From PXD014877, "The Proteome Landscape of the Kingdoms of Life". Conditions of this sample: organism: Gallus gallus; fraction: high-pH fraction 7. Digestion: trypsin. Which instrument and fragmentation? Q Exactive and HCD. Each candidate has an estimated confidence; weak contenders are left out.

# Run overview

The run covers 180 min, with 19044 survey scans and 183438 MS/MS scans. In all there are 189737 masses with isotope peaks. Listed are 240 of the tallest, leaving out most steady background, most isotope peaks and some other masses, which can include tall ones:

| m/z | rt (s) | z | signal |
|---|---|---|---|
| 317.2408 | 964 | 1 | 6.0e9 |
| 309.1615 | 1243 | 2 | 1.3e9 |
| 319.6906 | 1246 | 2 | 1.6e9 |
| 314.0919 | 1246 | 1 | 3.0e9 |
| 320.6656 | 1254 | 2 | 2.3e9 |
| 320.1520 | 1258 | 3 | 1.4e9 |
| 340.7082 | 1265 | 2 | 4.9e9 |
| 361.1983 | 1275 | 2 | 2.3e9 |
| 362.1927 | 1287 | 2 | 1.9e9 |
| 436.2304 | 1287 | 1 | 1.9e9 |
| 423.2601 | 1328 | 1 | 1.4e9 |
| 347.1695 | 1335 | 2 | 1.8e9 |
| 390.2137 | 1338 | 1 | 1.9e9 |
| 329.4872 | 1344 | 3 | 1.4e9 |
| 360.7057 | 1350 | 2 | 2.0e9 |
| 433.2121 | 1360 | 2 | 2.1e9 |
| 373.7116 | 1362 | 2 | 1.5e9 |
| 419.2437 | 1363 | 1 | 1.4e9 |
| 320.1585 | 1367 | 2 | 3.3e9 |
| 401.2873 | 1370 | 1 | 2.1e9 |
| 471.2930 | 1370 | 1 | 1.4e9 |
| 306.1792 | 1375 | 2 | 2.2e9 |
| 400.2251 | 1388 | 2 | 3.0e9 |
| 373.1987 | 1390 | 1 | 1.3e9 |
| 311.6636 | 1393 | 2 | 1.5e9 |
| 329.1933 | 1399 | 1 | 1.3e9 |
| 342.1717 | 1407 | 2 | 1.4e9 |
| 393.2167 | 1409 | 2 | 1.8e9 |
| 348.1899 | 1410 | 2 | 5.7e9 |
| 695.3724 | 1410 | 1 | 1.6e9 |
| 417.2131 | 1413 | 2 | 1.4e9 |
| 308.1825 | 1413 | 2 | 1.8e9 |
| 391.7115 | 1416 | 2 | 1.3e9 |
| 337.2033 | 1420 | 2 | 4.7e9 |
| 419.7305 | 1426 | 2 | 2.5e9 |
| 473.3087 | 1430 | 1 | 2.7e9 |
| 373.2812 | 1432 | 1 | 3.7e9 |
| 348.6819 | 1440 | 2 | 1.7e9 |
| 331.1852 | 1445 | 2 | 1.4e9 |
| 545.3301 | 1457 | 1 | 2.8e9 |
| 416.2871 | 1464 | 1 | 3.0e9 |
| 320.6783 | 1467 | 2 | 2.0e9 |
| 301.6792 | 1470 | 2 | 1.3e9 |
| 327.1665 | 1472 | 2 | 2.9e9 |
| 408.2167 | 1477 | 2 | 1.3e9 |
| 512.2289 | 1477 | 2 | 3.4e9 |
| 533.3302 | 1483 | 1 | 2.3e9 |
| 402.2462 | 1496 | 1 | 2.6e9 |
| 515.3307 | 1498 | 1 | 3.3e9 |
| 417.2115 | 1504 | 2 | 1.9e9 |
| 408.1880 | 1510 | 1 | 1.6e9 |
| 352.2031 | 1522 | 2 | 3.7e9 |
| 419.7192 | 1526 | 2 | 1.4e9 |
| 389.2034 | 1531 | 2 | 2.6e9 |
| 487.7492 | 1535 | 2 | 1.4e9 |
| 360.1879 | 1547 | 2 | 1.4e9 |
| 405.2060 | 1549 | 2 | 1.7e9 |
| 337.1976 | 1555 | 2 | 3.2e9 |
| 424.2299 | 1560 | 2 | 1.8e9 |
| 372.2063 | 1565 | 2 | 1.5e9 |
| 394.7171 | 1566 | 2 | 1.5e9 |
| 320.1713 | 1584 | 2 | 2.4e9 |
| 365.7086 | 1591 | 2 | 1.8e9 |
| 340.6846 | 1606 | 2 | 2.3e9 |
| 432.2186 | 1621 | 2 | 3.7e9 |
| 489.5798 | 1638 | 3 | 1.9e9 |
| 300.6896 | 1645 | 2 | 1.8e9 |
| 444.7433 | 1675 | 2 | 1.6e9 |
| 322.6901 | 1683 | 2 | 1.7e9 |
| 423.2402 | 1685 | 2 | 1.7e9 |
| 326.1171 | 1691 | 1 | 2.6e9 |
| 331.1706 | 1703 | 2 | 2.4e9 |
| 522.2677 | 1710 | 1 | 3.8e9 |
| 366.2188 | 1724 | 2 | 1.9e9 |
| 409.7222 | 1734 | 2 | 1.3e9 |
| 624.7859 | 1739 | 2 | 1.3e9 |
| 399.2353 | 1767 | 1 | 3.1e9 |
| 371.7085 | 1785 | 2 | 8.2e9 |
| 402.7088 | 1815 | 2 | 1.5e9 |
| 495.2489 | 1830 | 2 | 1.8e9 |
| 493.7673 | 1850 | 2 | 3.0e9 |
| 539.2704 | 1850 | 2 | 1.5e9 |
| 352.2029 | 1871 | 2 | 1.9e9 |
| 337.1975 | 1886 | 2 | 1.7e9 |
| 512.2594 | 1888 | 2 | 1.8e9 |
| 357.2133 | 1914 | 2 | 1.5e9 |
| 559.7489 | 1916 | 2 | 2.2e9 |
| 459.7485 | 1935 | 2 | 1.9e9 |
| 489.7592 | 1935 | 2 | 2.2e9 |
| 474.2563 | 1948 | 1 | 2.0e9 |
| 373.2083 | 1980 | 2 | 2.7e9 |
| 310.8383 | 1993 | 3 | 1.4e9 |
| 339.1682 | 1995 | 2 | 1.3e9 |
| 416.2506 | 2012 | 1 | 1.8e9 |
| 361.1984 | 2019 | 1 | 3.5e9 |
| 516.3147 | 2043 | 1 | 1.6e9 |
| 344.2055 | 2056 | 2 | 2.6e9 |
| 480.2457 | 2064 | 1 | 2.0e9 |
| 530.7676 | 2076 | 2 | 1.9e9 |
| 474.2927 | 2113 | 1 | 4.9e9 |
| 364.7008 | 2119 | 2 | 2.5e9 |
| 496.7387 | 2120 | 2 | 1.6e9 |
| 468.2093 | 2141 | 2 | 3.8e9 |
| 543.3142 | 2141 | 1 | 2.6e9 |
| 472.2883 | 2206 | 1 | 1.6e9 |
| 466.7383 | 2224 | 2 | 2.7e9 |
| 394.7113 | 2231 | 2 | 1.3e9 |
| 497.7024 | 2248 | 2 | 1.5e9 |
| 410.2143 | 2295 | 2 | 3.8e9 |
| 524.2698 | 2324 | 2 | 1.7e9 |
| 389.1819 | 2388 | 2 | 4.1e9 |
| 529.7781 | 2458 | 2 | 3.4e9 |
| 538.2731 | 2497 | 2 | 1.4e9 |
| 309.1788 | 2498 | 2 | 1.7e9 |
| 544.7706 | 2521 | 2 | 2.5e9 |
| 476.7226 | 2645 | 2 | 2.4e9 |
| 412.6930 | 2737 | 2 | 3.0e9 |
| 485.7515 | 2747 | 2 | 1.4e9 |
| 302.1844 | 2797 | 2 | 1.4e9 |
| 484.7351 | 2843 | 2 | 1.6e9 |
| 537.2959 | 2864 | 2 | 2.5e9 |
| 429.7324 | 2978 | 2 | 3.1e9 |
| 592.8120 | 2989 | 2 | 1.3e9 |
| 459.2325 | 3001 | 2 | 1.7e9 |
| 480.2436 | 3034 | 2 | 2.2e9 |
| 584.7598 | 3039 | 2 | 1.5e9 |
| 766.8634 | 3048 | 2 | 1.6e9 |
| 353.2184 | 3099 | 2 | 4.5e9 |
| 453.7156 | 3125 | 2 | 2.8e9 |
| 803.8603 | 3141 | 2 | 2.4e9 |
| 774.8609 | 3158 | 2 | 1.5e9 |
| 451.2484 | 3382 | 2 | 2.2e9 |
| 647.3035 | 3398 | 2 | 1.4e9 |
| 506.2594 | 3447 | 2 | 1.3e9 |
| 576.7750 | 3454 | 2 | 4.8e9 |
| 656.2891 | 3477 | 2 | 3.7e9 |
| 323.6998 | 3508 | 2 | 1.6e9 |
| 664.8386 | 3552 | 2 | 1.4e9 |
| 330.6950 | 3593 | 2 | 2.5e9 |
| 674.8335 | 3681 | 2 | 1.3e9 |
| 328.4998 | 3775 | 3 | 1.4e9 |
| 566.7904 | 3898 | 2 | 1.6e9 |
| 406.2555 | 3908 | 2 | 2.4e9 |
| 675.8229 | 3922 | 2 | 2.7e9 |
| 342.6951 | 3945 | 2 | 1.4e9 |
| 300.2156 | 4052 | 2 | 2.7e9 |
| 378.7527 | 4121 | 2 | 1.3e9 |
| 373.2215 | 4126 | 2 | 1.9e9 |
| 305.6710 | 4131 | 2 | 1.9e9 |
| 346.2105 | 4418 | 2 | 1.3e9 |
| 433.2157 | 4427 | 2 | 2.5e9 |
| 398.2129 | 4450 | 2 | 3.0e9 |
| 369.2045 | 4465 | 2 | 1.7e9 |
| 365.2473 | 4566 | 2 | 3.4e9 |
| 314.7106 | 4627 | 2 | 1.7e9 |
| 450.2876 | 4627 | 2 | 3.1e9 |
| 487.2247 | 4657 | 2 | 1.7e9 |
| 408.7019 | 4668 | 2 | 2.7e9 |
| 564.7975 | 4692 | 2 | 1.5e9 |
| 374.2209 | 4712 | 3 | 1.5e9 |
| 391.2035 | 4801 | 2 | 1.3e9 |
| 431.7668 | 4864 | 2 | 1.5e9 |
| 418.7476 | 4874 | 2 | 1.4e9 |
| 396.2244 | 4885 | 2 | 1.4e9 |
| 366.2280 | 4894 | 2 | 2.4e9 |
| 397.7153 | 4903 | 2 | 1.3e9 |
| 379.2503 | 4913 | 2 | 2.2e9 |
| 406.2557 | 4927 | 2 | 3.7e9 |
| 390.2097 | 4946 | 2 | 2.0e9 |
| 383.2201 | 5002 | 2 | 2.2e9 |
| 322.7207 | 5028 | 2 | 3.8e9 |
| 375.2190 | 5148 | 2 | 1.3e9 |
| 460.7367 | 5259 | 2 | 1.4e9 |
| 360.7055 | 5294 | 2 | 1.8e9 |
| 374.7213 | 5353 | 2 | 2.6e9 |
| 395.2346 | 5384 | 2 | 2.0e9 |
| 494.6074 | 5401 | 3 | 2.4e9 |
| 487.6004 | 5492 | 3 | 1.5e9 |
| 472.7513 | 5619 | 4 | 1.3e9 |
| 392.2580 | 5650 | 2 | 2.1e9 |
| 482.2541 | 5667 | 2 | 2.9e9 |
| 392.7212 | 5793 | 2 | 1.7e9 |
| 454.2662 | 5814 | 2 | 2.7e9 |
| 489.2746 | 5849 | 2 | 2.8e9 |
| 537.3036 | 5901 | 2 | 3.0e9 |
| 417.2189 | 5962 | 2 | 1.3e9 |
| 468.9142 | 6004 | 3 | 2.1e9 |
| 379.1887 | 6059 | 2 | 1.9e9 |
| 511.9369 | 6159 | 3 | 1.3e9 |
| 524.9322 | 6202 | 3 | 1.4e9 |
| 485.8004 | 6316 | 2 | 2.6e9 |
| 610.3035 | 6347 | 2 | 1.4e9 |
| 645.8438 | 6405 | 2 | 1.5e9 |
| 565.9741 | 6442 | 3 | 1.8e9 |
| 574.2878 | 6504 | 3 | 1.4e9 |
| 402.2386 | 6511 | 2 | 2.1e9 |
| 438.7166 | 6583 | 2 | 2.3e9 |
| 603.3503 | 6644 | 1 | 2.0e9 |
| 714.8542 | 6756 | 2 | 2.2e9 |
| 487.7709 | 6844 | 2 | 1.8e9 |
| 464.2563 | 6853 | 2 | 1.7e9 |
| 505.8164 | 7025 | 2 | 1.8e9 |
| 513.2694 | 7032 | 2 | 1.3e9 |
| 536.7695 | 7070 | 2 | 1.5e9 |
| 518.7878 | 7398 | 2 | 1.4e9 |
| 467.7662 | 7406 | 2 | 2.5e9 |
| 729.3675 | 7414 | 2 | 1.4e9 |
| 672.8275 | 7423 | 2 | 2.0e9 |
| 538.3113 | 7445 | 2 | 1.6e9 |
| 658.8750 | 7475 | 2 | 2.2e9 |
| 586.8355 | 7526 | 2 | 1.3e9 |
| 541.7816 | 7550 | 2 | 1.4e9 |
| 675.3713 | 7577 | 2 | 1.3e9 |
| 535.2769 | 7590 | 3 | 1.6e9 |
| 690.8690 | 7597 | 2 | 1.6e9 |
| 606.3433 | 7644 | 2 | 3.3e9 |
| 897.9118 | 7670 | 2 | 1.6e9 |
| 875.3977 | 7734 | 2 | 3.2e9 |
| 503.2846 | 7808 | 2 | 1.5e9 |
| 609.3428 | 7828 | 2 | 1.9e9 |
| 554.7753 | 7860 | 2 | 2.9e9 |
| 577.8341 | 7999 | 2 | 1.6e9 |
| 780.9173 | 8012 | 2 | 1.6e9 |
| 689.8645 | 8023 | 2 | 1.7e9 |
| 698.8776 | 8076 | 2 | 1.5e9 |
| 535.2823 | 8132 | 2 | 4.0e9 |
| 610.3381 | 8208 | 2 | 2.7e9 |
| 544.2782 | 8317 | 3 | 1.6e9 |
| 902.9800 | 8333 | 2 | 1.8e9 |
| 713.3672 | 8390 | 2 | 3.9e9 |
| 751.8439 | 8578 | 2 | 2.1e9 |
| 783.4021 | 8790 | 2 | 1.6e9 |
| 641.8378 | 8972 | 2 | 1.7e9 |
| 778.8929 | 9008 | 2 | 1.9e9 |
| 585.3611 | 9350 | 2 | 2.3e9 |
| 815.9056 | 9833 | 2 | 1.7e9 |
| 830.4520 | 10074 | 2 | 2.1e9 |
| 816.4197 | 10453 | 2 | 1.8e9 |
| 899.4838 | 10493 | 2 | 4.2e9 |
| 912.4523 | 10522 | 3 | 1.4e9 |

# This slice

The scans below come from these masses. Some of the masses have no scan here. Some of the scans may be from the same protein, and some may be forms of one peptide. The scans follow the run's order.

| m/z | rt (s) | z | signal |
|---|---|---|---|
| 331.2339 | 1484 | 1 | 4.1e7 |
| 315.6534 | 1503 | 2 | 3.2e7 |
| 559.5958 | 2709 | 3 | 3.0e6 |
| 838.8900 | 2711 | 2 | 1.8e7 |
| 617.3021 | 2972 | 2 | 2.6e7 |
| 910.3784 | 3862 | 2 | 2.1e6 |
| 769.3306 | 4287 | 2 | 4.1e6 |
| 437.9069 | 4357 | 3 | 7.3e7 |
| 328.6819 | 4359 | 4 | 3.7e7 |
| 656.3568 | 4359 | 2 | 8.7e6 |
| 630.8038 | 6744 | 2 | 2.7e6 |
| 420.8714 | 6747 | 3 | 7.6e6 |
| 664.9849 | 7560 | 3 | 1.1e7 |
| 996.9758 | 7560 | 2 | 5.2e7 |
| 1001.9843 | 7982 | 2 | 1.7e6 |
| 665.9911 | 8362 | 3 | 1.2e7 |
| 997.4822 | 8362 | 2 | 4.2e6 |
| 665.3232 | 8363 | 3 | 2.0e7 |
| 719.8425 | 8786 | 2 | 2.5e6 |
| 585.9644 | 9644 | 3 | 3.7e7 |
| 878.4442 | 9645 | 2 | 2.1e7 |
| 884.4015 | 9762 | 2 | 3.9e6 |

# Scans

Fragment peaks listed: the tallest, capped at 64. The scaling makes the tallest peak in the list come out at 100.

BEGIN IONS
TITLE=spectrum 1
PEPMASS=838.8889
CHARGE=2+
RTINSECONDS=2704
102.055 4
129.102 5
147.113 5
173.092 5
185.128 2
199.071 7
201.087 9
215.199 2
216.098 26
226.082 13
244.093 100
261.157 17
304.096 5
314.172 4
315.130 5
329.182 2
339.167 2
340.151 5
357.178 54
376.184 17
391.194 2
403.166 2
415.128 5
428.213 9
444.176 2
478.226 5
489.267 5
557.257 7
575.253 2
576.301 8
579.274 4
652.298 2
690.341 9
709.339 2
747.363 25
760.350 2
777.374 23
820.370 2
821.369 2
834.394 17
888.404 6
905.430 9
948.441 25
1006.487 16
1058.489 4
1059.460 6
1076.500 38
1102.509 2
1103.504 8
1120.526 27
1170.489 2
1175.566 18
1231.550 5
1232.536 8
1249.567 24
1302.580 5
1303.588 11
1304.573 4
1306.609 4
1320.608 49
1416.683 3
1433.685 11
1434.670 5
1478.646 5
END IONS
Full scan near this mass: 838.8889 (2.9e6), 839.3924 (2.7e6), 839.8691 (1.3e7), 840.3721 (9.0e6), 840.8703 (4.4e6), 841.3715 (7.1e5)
What each peak is:
ion	m/z
Imm-E	102.055
y1-H2O	129.102
y1	147.113
int AE-CO	173.092
int IA	185.128
int AE	201.087
a2	216.098
b2-H2O	226.082
b2	244.093
y2	261.157
int EIA	314.172
int AEN	315.130
a3	329.182
b3-H2O	339.167
b3-NH3	340.151
b3	357.178
y3	376.184
b4	428.213
y4	489.267
b5	557.257
y5	576.301
y12-NH3++	652.298
y6	690.341
y7-NH3	760.350
y7	777.374
y8-NH3	888.404
y8	905.430
y9	1006.487
y10-H2O	1102.509
y10-NH3	1103.504
y10	1120.526
y11-H2O	1231.550
y11-NH3	1232.536
y11	1249.567
y12-H2O	1302.580
y12-NH3	1303.588
y12	1320.608
y13	1433.685
Best candidate: NEIAENTQSNSIDNK 99%
Protein: peptidylprolyl isomerase (NKTR, A0A8V1AED8)

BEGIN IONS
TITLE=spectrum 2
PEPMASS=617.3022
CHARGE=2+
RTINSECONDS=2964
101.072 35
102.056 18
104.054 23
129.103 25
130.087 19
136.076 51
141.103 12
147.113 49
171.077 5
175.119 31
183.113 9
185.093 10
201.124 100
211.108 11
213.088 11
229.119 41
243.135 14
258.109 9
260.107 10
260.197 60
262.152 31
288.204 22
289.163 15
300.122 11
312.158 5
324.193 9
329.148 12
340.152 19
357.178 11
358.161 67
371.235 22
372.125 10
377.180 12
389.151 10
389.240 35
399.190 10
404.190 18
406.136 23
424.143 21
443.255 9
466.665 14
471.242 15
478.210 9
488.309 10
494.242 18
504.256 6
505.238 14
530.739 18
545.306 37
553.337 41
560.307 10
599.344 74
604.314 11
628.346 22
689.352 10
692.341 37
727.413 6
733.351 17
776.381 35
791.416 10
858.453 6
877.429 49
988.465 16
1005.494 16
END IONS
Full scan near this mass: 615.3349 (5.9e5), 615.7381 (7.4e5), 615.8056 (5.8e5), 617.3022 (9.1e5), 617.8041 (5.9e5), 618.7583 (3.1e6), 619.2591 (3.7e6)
What each peak is:
ion	m/z
Imm-Q	101.072
Imm-E	102.056
y1-H2O	129.103
y1-NH3	130.087
y1	147.113
a2	201.124
b2-H2O	211.108
b2	229.119
b3-NH3	340.152
b3	357.178
y9-H2O++	494.242
y5	560.307
y6	689.352
y7	776.381
y8	877.429
y9-NH3	988.465
y9	1005.494
Best candidate: DLQTSEQDAVK 99%
Protein: peptidylprolyl isomerase (NKTR, A0A8V1AED8)

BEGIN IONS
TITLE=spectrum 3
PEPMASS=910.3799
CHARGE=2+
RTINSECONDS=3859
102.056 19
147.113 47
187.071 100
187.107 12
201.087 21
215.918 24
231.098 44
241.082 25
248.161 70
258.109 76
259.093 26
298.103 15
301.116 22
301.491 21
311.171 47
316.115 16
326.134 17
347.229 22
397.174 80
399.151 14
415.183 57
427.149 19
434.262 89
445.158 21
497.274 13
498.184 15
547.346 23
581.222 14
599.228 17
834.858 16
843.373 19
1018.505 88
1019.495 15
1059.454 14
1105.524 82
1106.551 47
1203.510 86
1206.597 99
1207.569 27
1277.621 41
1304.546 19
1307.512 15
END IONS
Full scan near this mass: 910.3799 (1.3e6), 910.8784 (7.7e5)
What each peak is:
ion	m/z
a1	102.056
y1	147.113
int EG	187.071
int SV	187.107
int EA	201.087
a2	231.098
b2-H2O	241.082
y2	248.161
int GEA	258.109
b2	259.093
b3-H2O	298.103
b3	316.115
y3	347.229
b4-H2O	427.149
y4	434.262
b4	445.158
b5-H2O	498.184
y5	547.346
b6-H2O	599.228
y10-H3PO4	1018.505
y9	1059.454
y11	1203.510
y12-H3PO4	1206.597
y13-H3PO4	1277.621
Best candidate: EEGEATSGS(ph)DTELSVTK 80%; else EEGEATSGSDT(ph)ELSVTK 15%
The site of the modification is ambiguous.
Protein: peptidylprolyl isomerase (NKTR, A0A8V1AED8)

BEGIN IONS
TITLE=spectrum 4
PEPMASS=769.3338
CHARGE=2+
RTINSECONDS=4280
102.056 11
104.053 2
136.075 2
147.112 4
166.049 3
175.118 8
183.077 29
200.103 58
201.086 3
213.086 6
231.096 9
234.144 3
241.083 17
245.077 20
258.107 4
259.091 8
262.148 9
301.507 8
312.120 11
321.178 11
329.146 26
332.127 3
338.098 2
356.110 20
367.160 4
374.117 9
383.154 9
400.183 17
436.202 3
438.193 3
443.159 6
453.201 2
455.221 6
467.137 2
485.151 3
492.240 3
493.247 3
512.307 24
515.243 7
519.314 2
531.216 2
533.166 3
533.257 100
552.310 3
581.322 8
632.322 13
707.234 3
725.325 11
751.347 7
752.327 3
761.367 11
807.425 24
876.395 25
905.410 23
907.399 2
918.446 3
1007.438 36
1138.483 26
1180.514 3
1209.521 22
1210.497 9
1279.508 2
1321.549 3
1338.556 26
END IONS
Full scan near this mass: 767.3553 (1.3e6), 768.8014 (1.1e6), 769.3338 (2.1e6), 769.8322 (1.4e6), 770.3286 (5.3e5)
What each peak is:
ion	m/z
Imm-E	102.056
Imm-M	104.053
y1	147.112
b2-NH3	183.077
b2	200.103
int EA	201.086
int PD	213.086
y2	234.144
int DE	245.077
int QE	258.107
b3-NH3	312.120
y3	321.178
b3	329.146
int EAM	332.127
b4-NH3	383.154
b4	400.183
y4	436.202
y5-H2O	515.243
b5	531.216
y5	533.257
y6	632.322
y7	761.367
y8	876.395
y9	1007.438
y10	1138.483
y11	1209.521
y12	1338.556
Best candidate: AQEAMMDEVPDSSK 90%
Protein: Lysine-specific demethylase 5A (KDM5A, F1NN75)

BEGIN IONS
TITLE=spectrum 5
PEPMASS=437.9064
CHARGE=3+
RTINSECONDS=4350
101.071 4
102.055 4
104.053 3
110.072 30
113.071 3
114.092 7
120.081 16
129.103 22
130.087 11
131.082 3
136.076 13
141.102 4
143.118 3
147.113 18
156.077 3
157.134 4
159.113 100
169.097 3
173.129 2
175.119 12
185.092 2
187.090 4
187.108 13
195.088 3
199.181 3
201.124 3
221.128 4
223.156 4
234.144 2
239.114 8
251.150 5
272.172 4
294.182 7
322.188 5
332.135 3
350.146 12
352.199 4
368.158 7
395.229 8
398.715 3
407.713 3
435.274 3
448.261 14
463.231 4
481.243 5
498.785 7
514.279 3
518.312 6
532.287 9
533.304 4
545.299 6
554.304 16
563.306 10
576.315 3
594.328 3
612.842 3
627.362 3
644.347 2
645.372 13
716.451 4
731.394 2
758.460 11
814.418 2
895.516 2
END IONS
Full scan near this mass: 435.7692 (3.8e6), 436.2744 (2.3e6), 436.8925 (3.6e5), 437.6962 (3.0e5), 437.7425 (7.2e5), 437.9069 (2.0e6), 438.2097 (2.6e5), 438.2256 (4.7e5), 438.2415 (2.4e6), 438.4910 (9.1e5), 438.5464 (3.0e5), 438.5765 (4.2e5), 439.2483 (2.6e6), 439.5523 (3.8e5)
What each peak is:
ion	m/z
Imm-E	102.055
Imm-H	110.072
Imm-F	120.081
y1-H2O	129.103
y1-NH3	130.087
y1	147.113
a2	159.113
b2-H2O	169.097
b2	187.108
int HI-CO	223.156
int TH	239.114
int HI	251.150
y2	294.182
int ETH-H2O	350.146
int THI	352.199
int ETH	368.158
y3	395.229
y7++	448.261
int ETHI	481.243
y8++	498.785
y4-H2O	514.279
y4	532.287
y9-H2O++	554.304
y9++	563.306
y10++	612.842
y5-H2O	627.362
y5	645.372
y6	758.460
y7	895.516
Best candidate: SVETHIIHTFK 99%
Protein: Riboflavin kinase (RCJMB04_1k1, Q5ZMM2)

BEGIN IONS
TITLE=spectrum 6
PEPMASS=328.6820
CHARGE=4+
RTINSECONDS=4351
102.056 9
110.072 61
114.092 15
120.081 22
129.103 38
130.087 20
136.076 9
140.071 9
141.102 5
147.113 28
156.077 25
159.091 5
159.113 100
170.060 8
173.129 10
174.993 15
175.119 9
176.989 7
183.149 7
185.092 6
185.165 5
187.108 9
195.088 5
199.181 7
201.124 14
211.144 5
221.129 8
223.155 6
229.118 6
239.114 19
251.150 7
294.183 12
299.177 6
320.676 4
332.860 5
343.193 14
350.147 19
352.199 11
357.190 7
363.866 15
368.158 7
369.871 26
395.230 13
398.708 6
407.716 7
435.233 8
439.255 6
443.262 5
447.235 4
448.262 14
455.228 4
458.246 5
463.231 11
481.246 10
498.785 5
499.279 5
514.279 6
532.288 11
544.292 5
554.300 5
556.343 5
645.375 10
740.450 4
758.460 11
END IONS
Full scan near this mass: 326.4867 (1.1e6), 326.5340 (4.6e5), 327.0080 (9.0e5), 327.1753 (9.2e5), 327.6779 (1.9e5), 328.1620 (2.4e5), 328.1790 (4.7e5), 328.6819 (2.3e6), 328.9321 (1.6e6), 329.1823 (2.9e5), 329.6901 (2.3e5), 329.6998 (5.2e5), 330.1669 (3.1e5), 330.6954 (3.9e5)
The same neutral mass as scan 5, in a different charge state and at about the same time. Shared peaks include that scan's y1, y2, y3, y4, y5, y6, y7++ and y8++.
What each peak is:
ion	m/z
Imm-E	102.056
Imm-H	110.072
Imm-F	120.081
y1-H2O	129.103
y1-NH3	130.087
y1	147.113
a2	159.113
b2	187.108
int VE-CO	201.124
int HI-CO	223.155
int VE	229.118
int TH	239.114
int HI	251.150
y2	294.183
y7+++	299.177
y8+++	332.860
int ETH-H2O	350.147
int THI	352.199
int ETH	368.158
y3	395.230
y7-H2O++	439.255
y7++	448.262
y8++	498.785
y4-H2O	514.279
y4	532.288
y9-H2O++	554.300
y5	645.375
y6-H2O	740.450
y6	758.460
Best candidate: SVETHIIHTFK 99%
Protein: Riboflavin kinase (RCJMB04_1k1, Q5ZMM2)

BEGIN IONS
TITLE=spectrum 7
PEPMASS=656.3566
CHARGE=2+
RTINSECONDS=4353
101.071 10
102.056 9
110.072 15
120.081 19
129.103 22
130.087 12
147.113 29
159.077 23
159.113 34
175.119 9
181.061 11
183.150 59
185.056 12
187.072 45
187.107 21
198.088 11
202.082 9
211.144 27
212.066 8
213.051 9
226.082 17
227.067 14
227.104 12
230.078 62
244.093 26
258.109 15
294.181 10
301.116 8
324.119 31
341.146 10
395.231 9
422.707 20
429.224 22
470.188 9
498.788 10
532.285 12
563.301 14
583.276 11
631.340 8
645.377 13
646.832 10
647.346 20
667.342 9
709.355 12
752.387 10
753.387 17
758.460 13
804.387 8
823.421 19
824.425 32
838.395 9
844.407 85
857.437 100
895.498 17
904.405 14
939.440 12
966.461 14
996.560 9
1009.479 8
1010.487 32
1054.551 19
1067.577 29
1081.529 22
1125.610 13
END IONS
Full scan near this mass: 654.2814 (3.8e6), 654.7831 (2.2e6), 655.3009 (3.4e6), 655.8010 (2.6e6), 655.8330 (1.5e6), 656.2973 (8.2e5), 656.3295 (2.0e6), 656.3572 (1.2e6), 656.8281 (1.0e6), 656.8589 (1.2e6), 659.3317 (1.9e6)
The same neutral mass as scan 6, at another charge and at about the same time. Shared peaks include that scan's b2, y1, y2, y3, y4, y5, y6 and y8++.
What each peak is:
ion	m/z
Imm-E	102.056
Imm-H	110.072
Imm-F	120.081
y1-H2O	129.103
y1-NH3	130.087
y1	147.113
a2	159.113
b2	187.107
y2	294.181
y3	395.231
y8++	498.788
y4	532.285
y9++	563.301
y5	645.377
p-H2O++	647.346
b6	667.342
y6	758.460
y7	895.498
y8	996.560
y9	1125.610
Best candidate: SVETHIIHTFK 99%
Protein: Riboflavin kinase (RCJMB04_1k1, Q5ZMM2)

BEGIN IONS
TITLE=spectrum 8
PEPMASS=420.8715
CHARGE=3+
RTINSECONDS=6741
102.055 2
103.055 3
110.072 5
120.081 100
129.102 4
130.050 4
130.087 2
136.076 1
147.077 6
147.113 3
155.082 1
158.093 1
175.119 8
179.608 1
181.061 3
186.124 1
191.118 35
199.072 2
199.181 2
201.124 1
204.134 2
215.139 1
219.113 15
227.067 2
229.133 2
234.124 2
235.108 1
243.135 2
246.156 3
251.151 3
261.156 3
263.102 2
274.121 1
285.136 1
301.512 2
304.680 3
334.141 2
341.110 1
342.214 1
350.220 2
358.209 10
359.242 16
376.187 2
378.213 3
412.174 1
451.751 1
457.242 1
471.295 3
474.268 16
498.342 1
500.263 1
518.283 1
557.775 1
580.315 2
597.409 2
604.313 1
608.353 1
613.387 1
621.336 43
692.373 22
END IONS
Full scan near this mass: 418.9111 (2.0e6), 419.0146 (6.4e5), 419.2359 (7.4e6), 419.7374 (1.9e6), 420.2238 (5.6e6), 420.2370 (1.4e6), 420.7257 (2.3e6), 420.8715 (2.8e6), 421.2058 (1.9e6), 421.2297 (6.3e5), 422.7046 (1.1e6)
What each peak is:
ion	m/z
a1	102.055
Imm-H	110.072
Imm-F	120.081
y1-H2O	129.102
y1-NH3	130.087
y1	147.113
y4++	179.608
y2-H2O	186.124
y2	204.134
b2-H2O	227.067
y3	261.156
y6++	304.680
b3-H2O	341.110
y4	358.209
y7++	378.213
y8++	451.751
y5	471.295
y10-NH3++	557.775
y6	608.353
Best candidate: EDNFFHLPGGK 99%
Protein: Riboflavin kinase (RCJMB04_1k1, Q5ZMM2)

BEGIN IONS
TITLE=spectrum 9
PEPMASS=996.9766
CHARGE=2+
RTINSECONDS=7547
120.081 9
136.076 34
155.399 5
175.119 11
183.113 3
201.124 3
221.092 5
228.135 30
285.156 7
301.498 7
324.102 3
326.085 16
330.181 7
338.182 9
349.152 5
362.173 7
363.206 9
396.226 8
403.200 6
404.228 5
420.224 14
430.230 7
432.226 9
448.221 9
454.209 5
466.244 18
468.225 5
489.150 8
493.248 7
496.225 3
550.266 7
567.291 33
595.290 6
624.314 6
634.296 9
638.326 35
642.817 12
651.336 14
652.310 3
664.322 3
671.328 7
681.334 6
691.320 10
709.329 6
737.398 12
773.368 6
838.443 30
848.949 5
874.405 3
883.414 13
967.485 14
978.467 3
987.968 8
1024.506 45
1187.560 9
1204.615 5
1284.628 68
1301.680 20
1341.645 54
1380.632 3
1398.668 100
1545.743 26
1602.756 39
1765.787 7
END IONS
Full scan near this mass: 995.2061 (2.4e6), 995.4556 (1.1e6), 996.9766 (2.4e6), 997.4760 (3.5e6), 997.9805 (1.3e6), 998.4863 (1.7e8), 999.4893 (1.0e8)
What each peak is:
ion	m/z
Imm-F	120.081
Imm-Y	136.076
y1	175.119
int TV-H2O	183.113
int TV	201.124
int YG	221.092
b3	228.135
y2	338.182
a5	420.224
b5	448.221
y4	466.244
y5-NH3	550.266
y5	567.291
b6	595.290
a7	624.314
b7-H2O	634.296
y6	638.326
y12++	642.817
b7	652.310
y13++	671.328
a8	681.334
b8-H2O	691.320
b8	709.329
y7	737.398
y15++	773.368
y8	838.443
y17-H2O++	874.405
y17++	883.414
y9	967.485
p-H2O++	987.968
y10	1024.506
y11	1187.560
y12	1284.628
y13	1341.645
y14	1398.668
y15	1545.743
y16	1602.756
Best candidate: AGVYGFGGPYGETVATGAYR 99%
Protein: Family with sequence similarity 120 member C (FAM120C, A0A8V1AA09)

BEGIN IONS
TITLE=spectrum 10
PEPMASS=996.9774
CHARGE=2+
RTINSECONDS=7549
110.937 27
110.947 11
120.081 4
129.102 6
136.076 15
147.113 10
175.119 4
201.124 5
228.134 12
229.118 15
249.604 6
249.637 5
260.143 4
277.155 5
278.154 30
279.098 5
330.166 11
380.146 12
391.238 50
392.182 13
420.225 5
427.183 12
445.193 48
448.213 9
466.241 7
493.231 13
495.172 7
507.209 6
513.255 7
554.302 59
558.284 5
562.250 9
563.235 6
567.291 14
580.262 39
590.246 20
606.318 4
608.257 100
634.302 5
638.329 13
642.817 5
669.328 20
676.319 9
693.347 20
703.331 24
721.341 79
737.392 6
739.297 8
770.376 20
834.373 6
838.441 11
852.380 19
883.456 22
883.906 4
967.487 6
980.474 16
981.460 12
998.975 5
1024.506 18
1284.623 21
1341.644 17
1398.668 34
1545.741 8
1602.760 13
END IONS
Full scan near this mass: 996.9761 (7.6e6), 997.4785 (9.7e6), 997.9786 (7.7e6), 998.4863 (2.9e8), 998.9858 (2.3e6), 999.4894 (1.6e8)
The same precursor as scan 9 and at about the same time. Shared peaks include that scan's y9, y10, y12, y12++, y13, y14, y15 and y16.
What each peak is:
ion	m/z
Imm-F	120.081
Imm-Y	136.076
y1	175.119
b3	228.134
int ETV	330.166
a5	420.225
b5	448.213
y4	466.241
y5	567.291
b7-H2O	634.302
y6	638.329
y12++	642.817
y7	737.392
y8	838.441
y9	967.487
y10	1024.506
y12	1284.623
y13	1341.644
y14	1398.668
y15	1545.741
y16	1602.760
Best candidate: AGVYGFGGPYGETVATGAYR 99%
Protein: Family with sequence similarity 120 member C (FAM120C, A0A8V1AA09)

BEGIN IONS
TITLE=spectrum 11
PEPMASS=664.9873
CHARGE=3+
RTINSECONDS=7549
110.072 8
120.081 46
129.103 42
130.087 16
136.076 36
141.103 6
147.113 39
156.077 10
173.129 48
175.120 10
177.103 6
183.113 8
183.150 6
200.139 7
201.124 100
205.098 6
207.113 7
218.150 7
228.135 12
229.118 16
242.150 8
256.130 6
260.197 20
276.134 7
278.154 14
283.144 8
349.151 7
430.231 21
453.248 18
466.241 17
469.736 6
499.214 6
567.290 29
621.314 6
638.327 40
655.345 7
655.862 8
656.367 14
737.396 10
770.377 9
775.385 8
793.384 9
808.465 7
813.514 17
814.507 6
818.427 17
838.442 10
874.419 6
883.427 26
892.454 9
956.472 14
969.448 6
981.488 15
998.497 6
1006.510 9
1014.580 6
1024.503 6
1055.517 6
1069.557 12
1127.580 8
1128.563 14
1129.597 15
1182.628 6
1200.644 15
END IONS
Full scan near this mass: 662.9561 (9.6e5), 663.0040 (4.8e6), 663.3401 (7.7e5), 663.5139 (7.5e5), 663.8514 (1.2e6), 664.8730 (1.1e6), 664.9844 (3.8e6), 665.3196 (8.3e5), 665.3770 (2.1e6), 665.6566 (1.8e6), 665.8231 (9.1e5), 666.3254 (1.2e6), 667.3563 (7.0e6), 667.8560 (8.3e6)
The same neutral mass as scan 10, at another charge and at about the same time. The peaks in common include that scan's b3, y1, y4, y5, y6, y7, y8 and y10.
What each peak is:
ion	m/z
Imm-F	120.081
Imm-Y	136.076
y1	175.120
a3	200.139
b3	228.135
y4	466.241
y5	567.290
y6	638.327
y7	737.396
y8	838.442
y17-H2O++	874.419
b10	969.448
y10	1024.503
Best candidate: AGVYGFGGPYGETVATGAYR 90%
Protein: Family with sequence similarity 120 member C (FAM120C, A0A8V1AA09)

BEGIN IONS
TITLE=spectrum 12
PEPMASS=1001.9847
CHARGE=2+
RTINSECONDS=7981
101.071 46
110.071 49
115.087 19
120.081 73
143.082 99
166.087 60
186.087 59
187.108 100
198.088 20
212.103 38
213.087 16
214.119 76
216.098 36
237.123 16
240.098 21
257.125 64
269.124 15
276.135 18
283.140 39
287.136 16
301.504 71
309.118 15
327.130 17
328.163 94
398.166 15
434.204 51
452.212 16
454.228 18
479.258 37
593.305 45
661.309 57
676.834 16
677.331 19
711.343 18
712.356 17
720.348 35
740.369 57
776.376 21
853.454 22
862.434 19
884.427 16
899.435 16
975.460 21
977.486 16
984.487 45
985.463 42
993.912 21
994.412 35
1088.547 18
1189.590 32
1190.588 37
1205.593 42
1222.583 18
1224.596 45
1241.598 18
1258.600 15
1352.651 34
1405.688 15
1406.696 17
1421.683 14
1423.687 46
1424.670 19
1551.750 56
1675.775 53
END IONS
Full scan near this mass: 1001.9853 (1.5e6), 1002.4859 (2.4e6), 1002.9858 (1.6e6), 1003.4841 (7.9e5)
What each peak is:
ion	m/z
Imm-Q	101.071
Imm-H	110.071
a2	115.087
Imm-F	120.081
b2	143.082
y1	166.087
b3	214.119
y2	237.123
int AAN	257.125
int QSA-H2O	269.124
int ANP	283.140
int QSA	287.136
int NPD	327.130
b4	328.163
int ANPD	398.166
y4-H2O	434.204
y4	452.212
int PDLQ	454.228
b14++	712.356
b15++	776.376
b10	975.460
b11	1088.547
b12	1189.590
b12 M+1	1190.588
y11	1222.583
b13-H2O	1258.600
b14-H2O	1405.688
b14-NH3	1406.696
b14	1423.687
b15	1551.750
y15	1675.775
Best candidate: AAANPDLQGHLTSFQQSAF 99%
Protein: Lysine-specific demethylase 5A (KDM5A, F1NN75)

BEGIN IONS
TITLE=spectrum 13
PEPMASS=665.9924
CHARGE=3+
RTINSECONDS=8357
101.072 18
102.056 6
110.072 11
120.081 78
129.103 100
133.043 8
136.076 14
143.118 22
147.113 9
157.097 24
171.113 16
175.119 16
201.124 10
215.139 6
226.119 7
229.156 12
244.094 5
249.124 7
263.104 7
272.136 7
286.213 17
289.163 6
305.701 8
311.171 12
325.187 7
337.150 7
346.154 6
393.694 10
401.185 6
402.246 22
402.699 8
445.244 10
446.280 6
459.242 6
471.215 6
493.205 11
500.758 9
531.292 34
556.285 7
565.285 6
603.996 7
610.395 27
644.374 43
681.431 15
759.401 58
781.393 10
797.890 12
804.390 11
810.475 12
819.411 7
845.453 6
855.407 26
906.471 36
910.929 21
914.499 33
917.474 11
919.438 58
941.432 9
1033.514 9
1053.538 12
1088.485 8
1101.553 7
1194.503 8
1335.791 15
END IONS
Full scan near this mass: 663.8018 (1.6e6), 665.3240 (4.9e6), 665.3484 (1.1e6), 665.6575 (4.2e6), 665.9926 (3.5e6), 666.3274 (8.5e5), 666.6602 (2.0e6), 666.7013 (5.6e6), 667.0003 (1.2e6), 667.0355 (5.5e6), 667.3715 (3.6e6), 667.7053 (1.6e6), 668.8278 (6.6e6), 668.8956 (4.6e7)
What each peak is:
ion	m/z
Imm-Q	101.072
Imm-E	102.056
Imm-F	120.081
a2	129.103
Imm-C(cam)	133.043
b2	157.097
y1	175.119
int PQ	226.119
int QD	244.094
int FD	263.104
y2-NH3	272.136
y2	289.163
y3	402.246
b8++	471.215
y4	531.292
b5	556.285
y5	644.374
y6	759.401
b7	781.393
y12++	797.890
y13++	855.407
y7	906.471
y14-NH3++	910.929
y14++	919.438
b8	941.432
y8	1053.538
Best candidate: GVQDRPQC(cam)FFDIEINR with an M+2 precursor 99%
Protein: peptidylprolyl isomerase (NKTR, A0A8V1AED8)

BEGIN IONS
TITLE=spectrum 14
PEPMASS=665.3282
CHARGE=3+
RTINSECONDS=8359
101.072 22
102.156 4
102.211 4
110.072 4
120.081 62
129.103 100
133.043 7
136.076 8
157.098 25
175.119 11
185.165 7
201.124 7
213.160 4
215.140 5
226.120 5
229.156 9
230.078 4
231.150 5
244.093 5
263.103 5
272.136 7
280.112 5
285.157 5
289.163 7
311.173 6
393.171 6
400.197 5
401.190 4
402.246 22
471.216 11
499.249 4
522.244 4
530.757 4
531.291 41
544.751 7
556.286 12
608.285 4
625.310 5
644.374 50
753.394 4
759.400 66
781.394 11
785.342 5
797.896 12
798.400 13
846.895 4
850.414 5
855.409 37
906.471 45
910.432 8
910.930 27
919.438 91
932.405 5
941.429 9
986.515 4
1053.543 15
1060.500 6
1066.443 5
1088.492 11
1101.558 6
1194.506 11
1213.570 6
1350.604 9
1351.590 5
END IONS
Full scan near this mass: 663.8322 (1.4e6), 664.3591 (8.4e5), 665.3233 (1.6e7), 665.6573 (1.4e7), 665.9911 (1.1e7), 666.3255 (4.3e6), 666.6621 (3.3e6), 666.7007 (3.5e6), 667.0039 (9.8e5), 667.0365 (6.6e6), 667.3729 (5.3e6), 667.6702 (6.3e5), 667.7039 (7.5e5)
What each peak is:
ion	m/z
Imm-Q	101.072
Imm-F	120.081
a2	129.103
Imm-C(cam)	133.043
b2	157.098
y1	175.119
int PQ	226.120
int QD	244.093
int FD	263.103
y2-NH3	272.136
b3	285.157
y2	289.163
int QDR	400.197
y3	402.246
b8++	471.216
y4	531.291
b9++	544.751
b5	556.286
y5	644.374
y6	759.400
b7	781.394
y12++	797.896
y12++ M+1	798.400
y13-NH3++	846.895
y13++	855.409
y7	906.471
b15++	910.432
y14-NH3++	910.930
y14++	919.438
b8	941.429
y8	1053.543
a9	1060.500
b9	1088.492
y9	1213.570
b11	1350.604
Best candidate: GVQDRPQC(cam)FFDIEINR 90%
Protein: peptidylprolyl isomerase (NKTR, A0A8V1AED8)

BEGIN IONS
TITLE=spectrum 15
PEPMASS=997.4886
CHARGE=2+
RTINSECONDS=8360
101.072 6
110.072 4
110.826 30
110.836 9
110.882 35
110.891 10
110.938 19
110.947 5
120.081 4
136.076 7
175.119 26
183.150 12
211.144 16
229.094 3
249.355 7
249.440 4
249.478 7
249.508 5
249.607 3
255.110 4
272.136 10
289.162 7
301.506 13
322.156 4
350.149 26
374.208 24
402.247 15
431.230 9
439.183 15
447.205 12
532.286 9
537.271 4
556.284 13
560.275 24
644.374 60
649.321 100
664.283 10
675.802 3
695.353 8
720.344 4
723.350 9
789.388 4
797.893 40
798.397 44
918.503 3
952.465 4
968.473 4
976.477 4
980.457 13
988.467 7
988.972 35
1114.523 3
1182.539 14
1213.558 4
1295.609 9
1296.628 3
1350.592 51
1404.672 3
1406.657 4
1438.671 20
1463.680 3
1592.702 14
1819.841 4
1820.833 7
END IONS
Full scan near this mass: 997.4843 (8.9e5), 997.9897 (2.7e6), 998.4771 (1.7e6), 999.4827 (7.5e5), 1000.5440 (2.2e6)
The same neutral mass as scan 14, at another charge and at about the same time. Recurring here: that scan's b5, b11, y1, y2, y3, y5, y9 and y12++.
What each peak is:
ion	m/z
Imm-Q	101.072
Imm-F	120.081
y1	175.119
y2-NH3	272.136
y2	289.162
y3	402.247
b5	556.284
y5	644.374
b11++	675.802
y12-NH3++	789.388
y12++	797.893
y12++ M+1	798.397
p-H2O++	988.467
p-NH3++	988.972
y9	1213.558
b11	1350.592
y11	1438.671
b12	1463.680
b13	1592.702
b15	1819.841
y14-NH3	1820.833
Best candidate: GVQDRPQC(cam)FFDIEINR 90%
Protein: peptidylprolyl isomerase (NKTR, A0A8V1AED8)

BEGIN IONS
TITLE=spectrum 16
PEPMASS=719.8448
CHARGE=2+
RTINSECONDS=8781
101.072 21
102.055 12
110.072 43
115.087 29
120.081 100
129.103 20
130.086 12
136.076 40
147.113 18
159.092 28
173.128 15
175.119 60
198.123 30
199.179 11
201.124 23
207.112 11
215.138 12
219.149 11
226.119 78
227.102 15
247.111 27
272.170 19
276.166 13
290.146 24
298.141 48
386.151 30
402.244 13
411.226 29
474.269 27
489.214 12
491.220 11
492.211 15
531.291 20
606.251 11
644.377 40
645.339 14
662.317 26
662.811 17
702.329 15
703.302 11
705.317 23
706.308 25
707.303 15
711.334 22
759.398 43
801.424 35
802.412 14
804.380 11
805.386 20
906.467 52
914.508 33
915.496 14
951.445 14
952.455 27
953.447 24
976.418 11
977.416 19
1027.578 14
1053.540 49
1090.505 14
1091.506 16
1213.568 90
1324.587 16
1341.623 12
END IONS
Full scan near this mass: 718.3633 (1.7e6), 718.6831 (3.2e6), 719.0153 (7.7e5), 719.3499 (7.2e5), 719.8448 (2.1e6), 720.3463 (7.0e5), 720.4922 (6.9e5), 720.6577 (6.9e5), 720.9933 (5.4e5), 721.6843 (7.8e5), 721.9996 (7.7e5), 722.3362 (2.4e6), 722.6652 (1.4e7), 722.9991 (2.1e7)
Relative to scan 15, the neutral mass is about 555.29 Da lighter. Shared peaks include scan 15's y1, y3, y5 and y9.
What each peak is:
ion	m/z
Imm-Q	101.072
Imm-E	102.055
Imm-F	120.081
y1	175.119
a2	198.123
b2	226.119
b3	386.151
y3	402.244
y4	531.291
y5	644.377
y10-H2O++	662.317
y10-NH3++	662.811
p-NH3++	711.334
y6	759.398
y7	906.467
y8	1053.540
y9	1213.568
y10-NH3	1324.587
y10	1341.623
Best candidate: PQC(cam)FFDIEINR 99%
Protein: peptidylprolyl isomerase (NKTR, A0A8V1AED8)

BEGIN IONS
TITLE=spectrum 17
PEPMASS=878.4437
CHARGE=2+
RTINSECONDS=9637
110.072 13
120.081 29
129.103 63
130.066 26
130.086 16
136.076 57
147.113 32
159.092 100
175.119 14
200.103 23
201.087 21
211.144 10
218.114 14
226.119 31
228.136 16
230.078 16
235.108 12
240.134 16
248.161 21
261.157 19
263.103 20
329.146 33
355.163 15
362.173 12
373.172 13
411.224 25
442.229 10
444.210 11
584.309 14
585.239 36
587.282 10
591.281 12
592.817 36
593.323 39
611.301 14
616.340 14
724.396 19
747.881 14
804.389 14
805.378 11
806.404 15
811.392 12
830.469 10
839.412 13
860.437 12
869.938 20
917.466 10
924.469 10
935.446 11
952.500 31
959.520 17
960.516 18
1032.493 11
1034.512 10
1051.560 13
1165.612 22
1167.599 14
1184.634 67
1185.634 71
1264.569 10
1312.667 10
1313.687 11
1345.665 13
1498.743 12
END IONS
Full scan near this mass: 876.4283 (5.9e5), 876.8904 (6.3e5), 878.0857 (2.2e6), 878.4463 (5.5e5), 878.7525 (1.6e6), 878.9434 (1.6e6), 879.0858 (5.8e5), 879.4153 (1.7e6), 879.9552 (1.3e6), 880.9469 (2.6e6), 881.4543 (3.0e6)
What each peak is:
ion	m/z
Imm-F	120.081
y1-H2O	129.103
y1-NH3	130.086
Imm-Y	136.076
y1	147.113
b2-H2O	240.134
y2	248.161
b3-H2O	355.163
b3	373.172
y3	411.224
int NVLD	442.229
b4	444.210
b5	591.281
y5	611.301
y6	724.396
b7	804.389
y7	839.412
p-NH3++	869.938
b8	917.466
y8	952.500
b9	1032.493
y9	1051.560
y10	1165.612
y11	1312.667
b12	1345.665
y13	1498.743
Best candidate: KEDAFNVLDLAEYTK 99%
Protein: FUN14 domain-containing protein 2 (FUNDC2, A0A1D5PY21)

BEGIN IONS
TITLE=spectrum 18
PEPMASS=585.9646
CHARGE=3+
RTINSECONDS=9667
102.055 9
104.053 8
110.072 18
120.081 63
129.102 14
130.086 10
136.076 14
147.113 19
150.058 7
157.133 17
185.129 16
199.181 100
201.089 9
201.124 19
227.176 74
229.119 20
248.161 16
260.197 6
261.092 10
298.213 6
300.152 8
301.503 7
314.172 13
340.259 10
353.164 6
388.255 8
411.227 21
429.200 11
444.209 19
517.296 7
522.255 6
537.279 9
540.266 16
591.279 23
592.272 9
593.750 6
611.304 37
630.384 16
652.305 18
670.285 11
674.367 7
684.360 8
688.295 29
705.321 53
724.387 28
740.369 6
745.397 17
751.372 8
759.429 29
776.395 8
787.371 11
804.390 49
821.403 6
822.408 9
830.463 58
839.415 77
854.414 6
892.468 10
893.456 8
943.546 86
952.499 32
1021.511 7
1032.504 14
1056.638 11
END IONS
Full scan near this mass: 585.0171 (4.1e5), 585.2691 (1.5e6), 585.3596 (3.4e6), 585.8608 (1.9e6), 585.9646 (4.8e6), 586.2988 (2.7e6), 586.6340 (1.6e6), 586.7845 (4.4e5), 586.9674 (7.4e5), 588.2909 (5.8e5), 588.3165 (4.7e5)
Same neutral mass as scan 17, at another charge. Recurring here: scan 17's b9, y1, y2, y3, y5, y6, y7 and y8.
What each peak is:
ion	m/z
Imm-E	102.055
Imm-F	120.081
y1-H2O	129.102
y1-NH3	130.086
Imm-Y	136.076
y1	147.113
int LA-CO	157.133
int LA	185.129
int AE	201.089
int LD-CO	201.124
int LD	229.119
y2	248.161
int LAE	314.172
b6++	353.164
y3	411.227
int DLAE	429.200
b4	444.209
y4-H2O	522.255
y4	540.266
b5	591.279
y5	611.304
b6-NH3	688.295
b6	705.321
y6	724.387
a7	776.395
b7	804.390
y7-H2O	821.403
y7	839.415
y8	952.499
b9	1032.504
Best candidate: KEDAFNVLDLAEYTK 99%
Protein: FUN14 domain-containing protein 2 (FUNDC2, A0A1D5PY21)
Probably co-isolated: ILLAELEQLK, 2+, precursor 585.36. Ions: b2 227.176, y2 260.197, b3 340.259, y3 388.255, y4 517.296, y5 630.384, y6 759.429, y7 830.463, y8 943.546

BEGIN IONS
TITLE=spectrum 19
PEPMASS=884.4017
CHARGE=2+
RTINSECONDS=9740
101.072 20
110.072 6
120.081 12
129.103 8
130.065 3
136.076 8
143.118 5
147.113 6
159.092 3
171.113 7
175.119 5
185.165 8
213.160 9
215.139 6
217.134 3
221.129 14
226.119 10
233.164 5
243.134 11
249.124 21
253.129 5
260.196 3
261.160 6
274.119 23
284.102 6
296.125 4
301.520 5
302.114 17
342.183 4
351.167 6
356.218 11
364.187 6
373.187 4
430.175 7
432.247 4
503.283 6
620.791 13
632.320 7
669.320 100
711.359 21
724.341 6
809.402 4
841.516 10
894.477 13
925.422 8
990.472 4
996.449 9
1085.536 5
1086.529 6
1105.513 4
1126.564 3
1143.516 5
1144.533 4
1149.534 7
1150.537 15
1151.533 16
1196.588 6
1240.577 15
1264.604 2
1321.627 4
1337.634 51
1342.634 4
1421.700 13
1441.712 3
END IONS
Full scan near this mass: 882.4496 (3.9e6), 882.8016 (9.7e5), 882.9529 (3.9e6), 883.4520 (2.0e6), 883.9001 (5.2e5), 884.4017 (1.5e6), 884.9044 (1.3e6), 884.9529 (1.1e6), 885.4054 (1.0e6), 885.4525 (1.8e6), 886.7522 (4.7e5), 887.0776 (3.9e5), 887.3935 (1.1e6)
What each peak is:
ion	m/z
Imm-Q	101.072
Imm-F	120.081
Imm-W	159.092
y1	175.119
int QP	226.119
a2	274.119
b2-H2O	284.102
b2	302.114
int PPF	342.183
b3	430.175
y10++	620.791
y11++	669.320
y12-H2O++	724.341
y7	925.422
y8	996.449
y9	1143.516
y10	1240.577
y11	1337.634
Best candidate: DWQPPFAC(cam)EVQSFR with an M+1 precursor 60%; else DWQPPFAC(cam)EVNTFR with an M+1 precursor 35%
The fragments do not clearly separate these candidates.
Protein: Lysine-specific demethylase 5A (KDM5A, F1NN75), if the peptide is right

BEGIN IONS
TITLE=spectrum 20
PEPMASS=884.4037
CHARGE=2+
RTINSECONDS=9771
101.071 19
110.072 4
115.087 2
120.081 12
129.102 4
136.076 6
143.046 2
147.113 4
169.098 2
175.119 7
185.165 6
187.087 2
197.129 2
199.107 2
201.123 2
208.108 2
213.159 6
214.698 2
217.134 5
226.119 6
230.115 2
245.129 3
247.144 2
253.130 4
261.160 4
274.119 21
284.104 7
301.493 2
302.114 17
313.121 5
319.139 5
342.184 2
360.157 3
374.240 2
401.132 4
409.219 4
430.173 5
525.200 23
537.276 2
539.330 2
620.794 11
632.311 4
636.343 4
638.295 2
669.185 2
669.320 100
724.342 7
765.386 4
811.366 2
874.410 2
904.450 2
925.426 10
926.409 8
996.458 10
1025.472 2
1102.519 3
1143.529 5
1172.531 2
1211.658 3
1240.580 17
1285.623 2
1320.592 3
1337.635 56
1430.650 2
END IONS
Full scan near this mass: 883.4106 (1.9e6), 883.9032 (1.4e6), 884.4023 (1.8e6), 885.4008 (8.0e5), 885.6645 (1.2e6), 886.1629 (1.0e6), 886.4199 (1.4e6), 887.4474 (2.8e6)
What each peak is:
ion	m/z
Imm-Q	101.071
Imm-F	120.081
y1	175.119
int PF-CO	217.134
int QP	226.119
int PF	245.129
a2	274.119
b2-H2O	284.104
b2	302.114
int PPF	342.184
y3	409.219
b3	430.173
y4	537.276
y10++	620.794
y5	636.343
y11++	669.320
y12-H2O++	724.342
y6	765.386
y7	925.426
y8	996.458
y9	1143.529
y10	1240.580
y11-NH3	1320.592
y11	1337.635
Best candidate: DWQPPFAC(cam)EVQSFR with an M+1 precursor 98%
Protein: Lysine-specific demethylase 5A (KDM5A, F1NN75)

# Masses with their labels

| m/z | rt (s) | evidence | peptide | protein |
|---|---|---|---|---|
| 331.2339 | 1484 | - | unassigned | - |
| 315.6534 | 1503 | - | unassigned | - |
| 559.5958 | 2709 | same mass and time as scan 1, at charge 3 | NEIAENTQSNSIDNK | NKTR |
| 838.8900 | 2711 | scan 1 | NEIAENTQSNSIDNK | NKTR |
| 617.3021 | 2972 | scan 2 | DLQTSEQDAVK | NKTR |
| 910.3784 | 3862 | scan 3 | EEGEATSGS(ph)DTELSVTK (site uncertain) | NKTR |
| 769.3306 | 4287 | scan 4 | AQEAMMDEVPDSSK | KDM5A |
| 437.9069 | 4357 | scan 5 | SVETHIIHTFK | Riboflavin kinase (Q5ZMM2) |
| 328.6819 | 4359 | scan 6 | SVETHIIHTFK | Riboflavin kinase (Q5ZMM2) |
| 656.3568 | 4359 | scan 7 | SVETHIIHTFK | Riboflavin kinase (Q5ZMM2) |
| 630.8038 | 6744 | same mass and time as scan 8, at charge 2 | EDNFFHLPGGK | Riboflavin kinase (Q5ZMM2) |
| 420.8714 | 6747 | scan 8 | EDNFFHLPGGK | Riboflavin kinase (Q5ZMM2) |
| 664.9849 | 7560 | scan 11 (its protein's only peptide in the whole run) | AGVYGFGGPYGETVATGAYR | FAM120C (rests on one peptide) |
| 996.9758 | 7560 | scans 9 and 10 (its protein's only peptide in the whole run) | AGVYGFGGPYGETVATGAYR | FAM120C (rests on one peptide) |
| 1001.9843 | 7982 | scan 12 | AAANPDLQGHLTSFQQSAF | KDM5A |
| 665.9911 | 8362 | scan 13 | GVQDRPQC(cam)FFDIEINR with an M+2 precursor | NKTR |
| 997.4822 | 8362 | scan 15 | GVQDRPQC(cam)FFDIEINR | NKTR |
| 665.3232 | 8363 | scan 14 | GVQDRPQC(cam)FFDIEINR | NKTR |
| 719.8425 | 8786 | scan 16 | PQC(cam)FFDIEINR | NKTR |
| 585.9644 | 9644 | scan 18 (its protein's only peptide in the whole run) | KEDAFNVLDLAEYTK | FUNDC2 (rests on one peptide) |
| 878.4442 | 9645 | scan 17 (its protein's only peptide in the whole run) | KEDAFNVLDLAEYTK | FUNDC2 (rests on one peptide) |
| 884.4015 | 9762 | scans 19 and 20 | DWQPPFAC(cam)EVQSFR with an M+1 precursor | KDM5A |

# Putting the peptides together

- Scans 1, 2, 3, 13, 14, 15 and 16: 5 peptides of peptidylprolyl isomerase (NKTR, A0A8V1AED8). These scans cover residues 2-17, 915-931, 1179-1189 and 1224-1238 of its 1470 residues.
- Scans 4, 12 and 20: 3 peptides of Lysine-specific demethylase 5A (KDM5A, F1NN75). These scans cover residues 56-69, 860-873 and 1303-1321 of its 1692 residues. Scan 19 may belong here too.
- Scans 5, 6, 7 and 8: 2 peptides of Riboflavin kinase (RCJMB04_1k1, Q5ZMM2). These scans cover residues 77-87 and 140-150 of its 155 residues.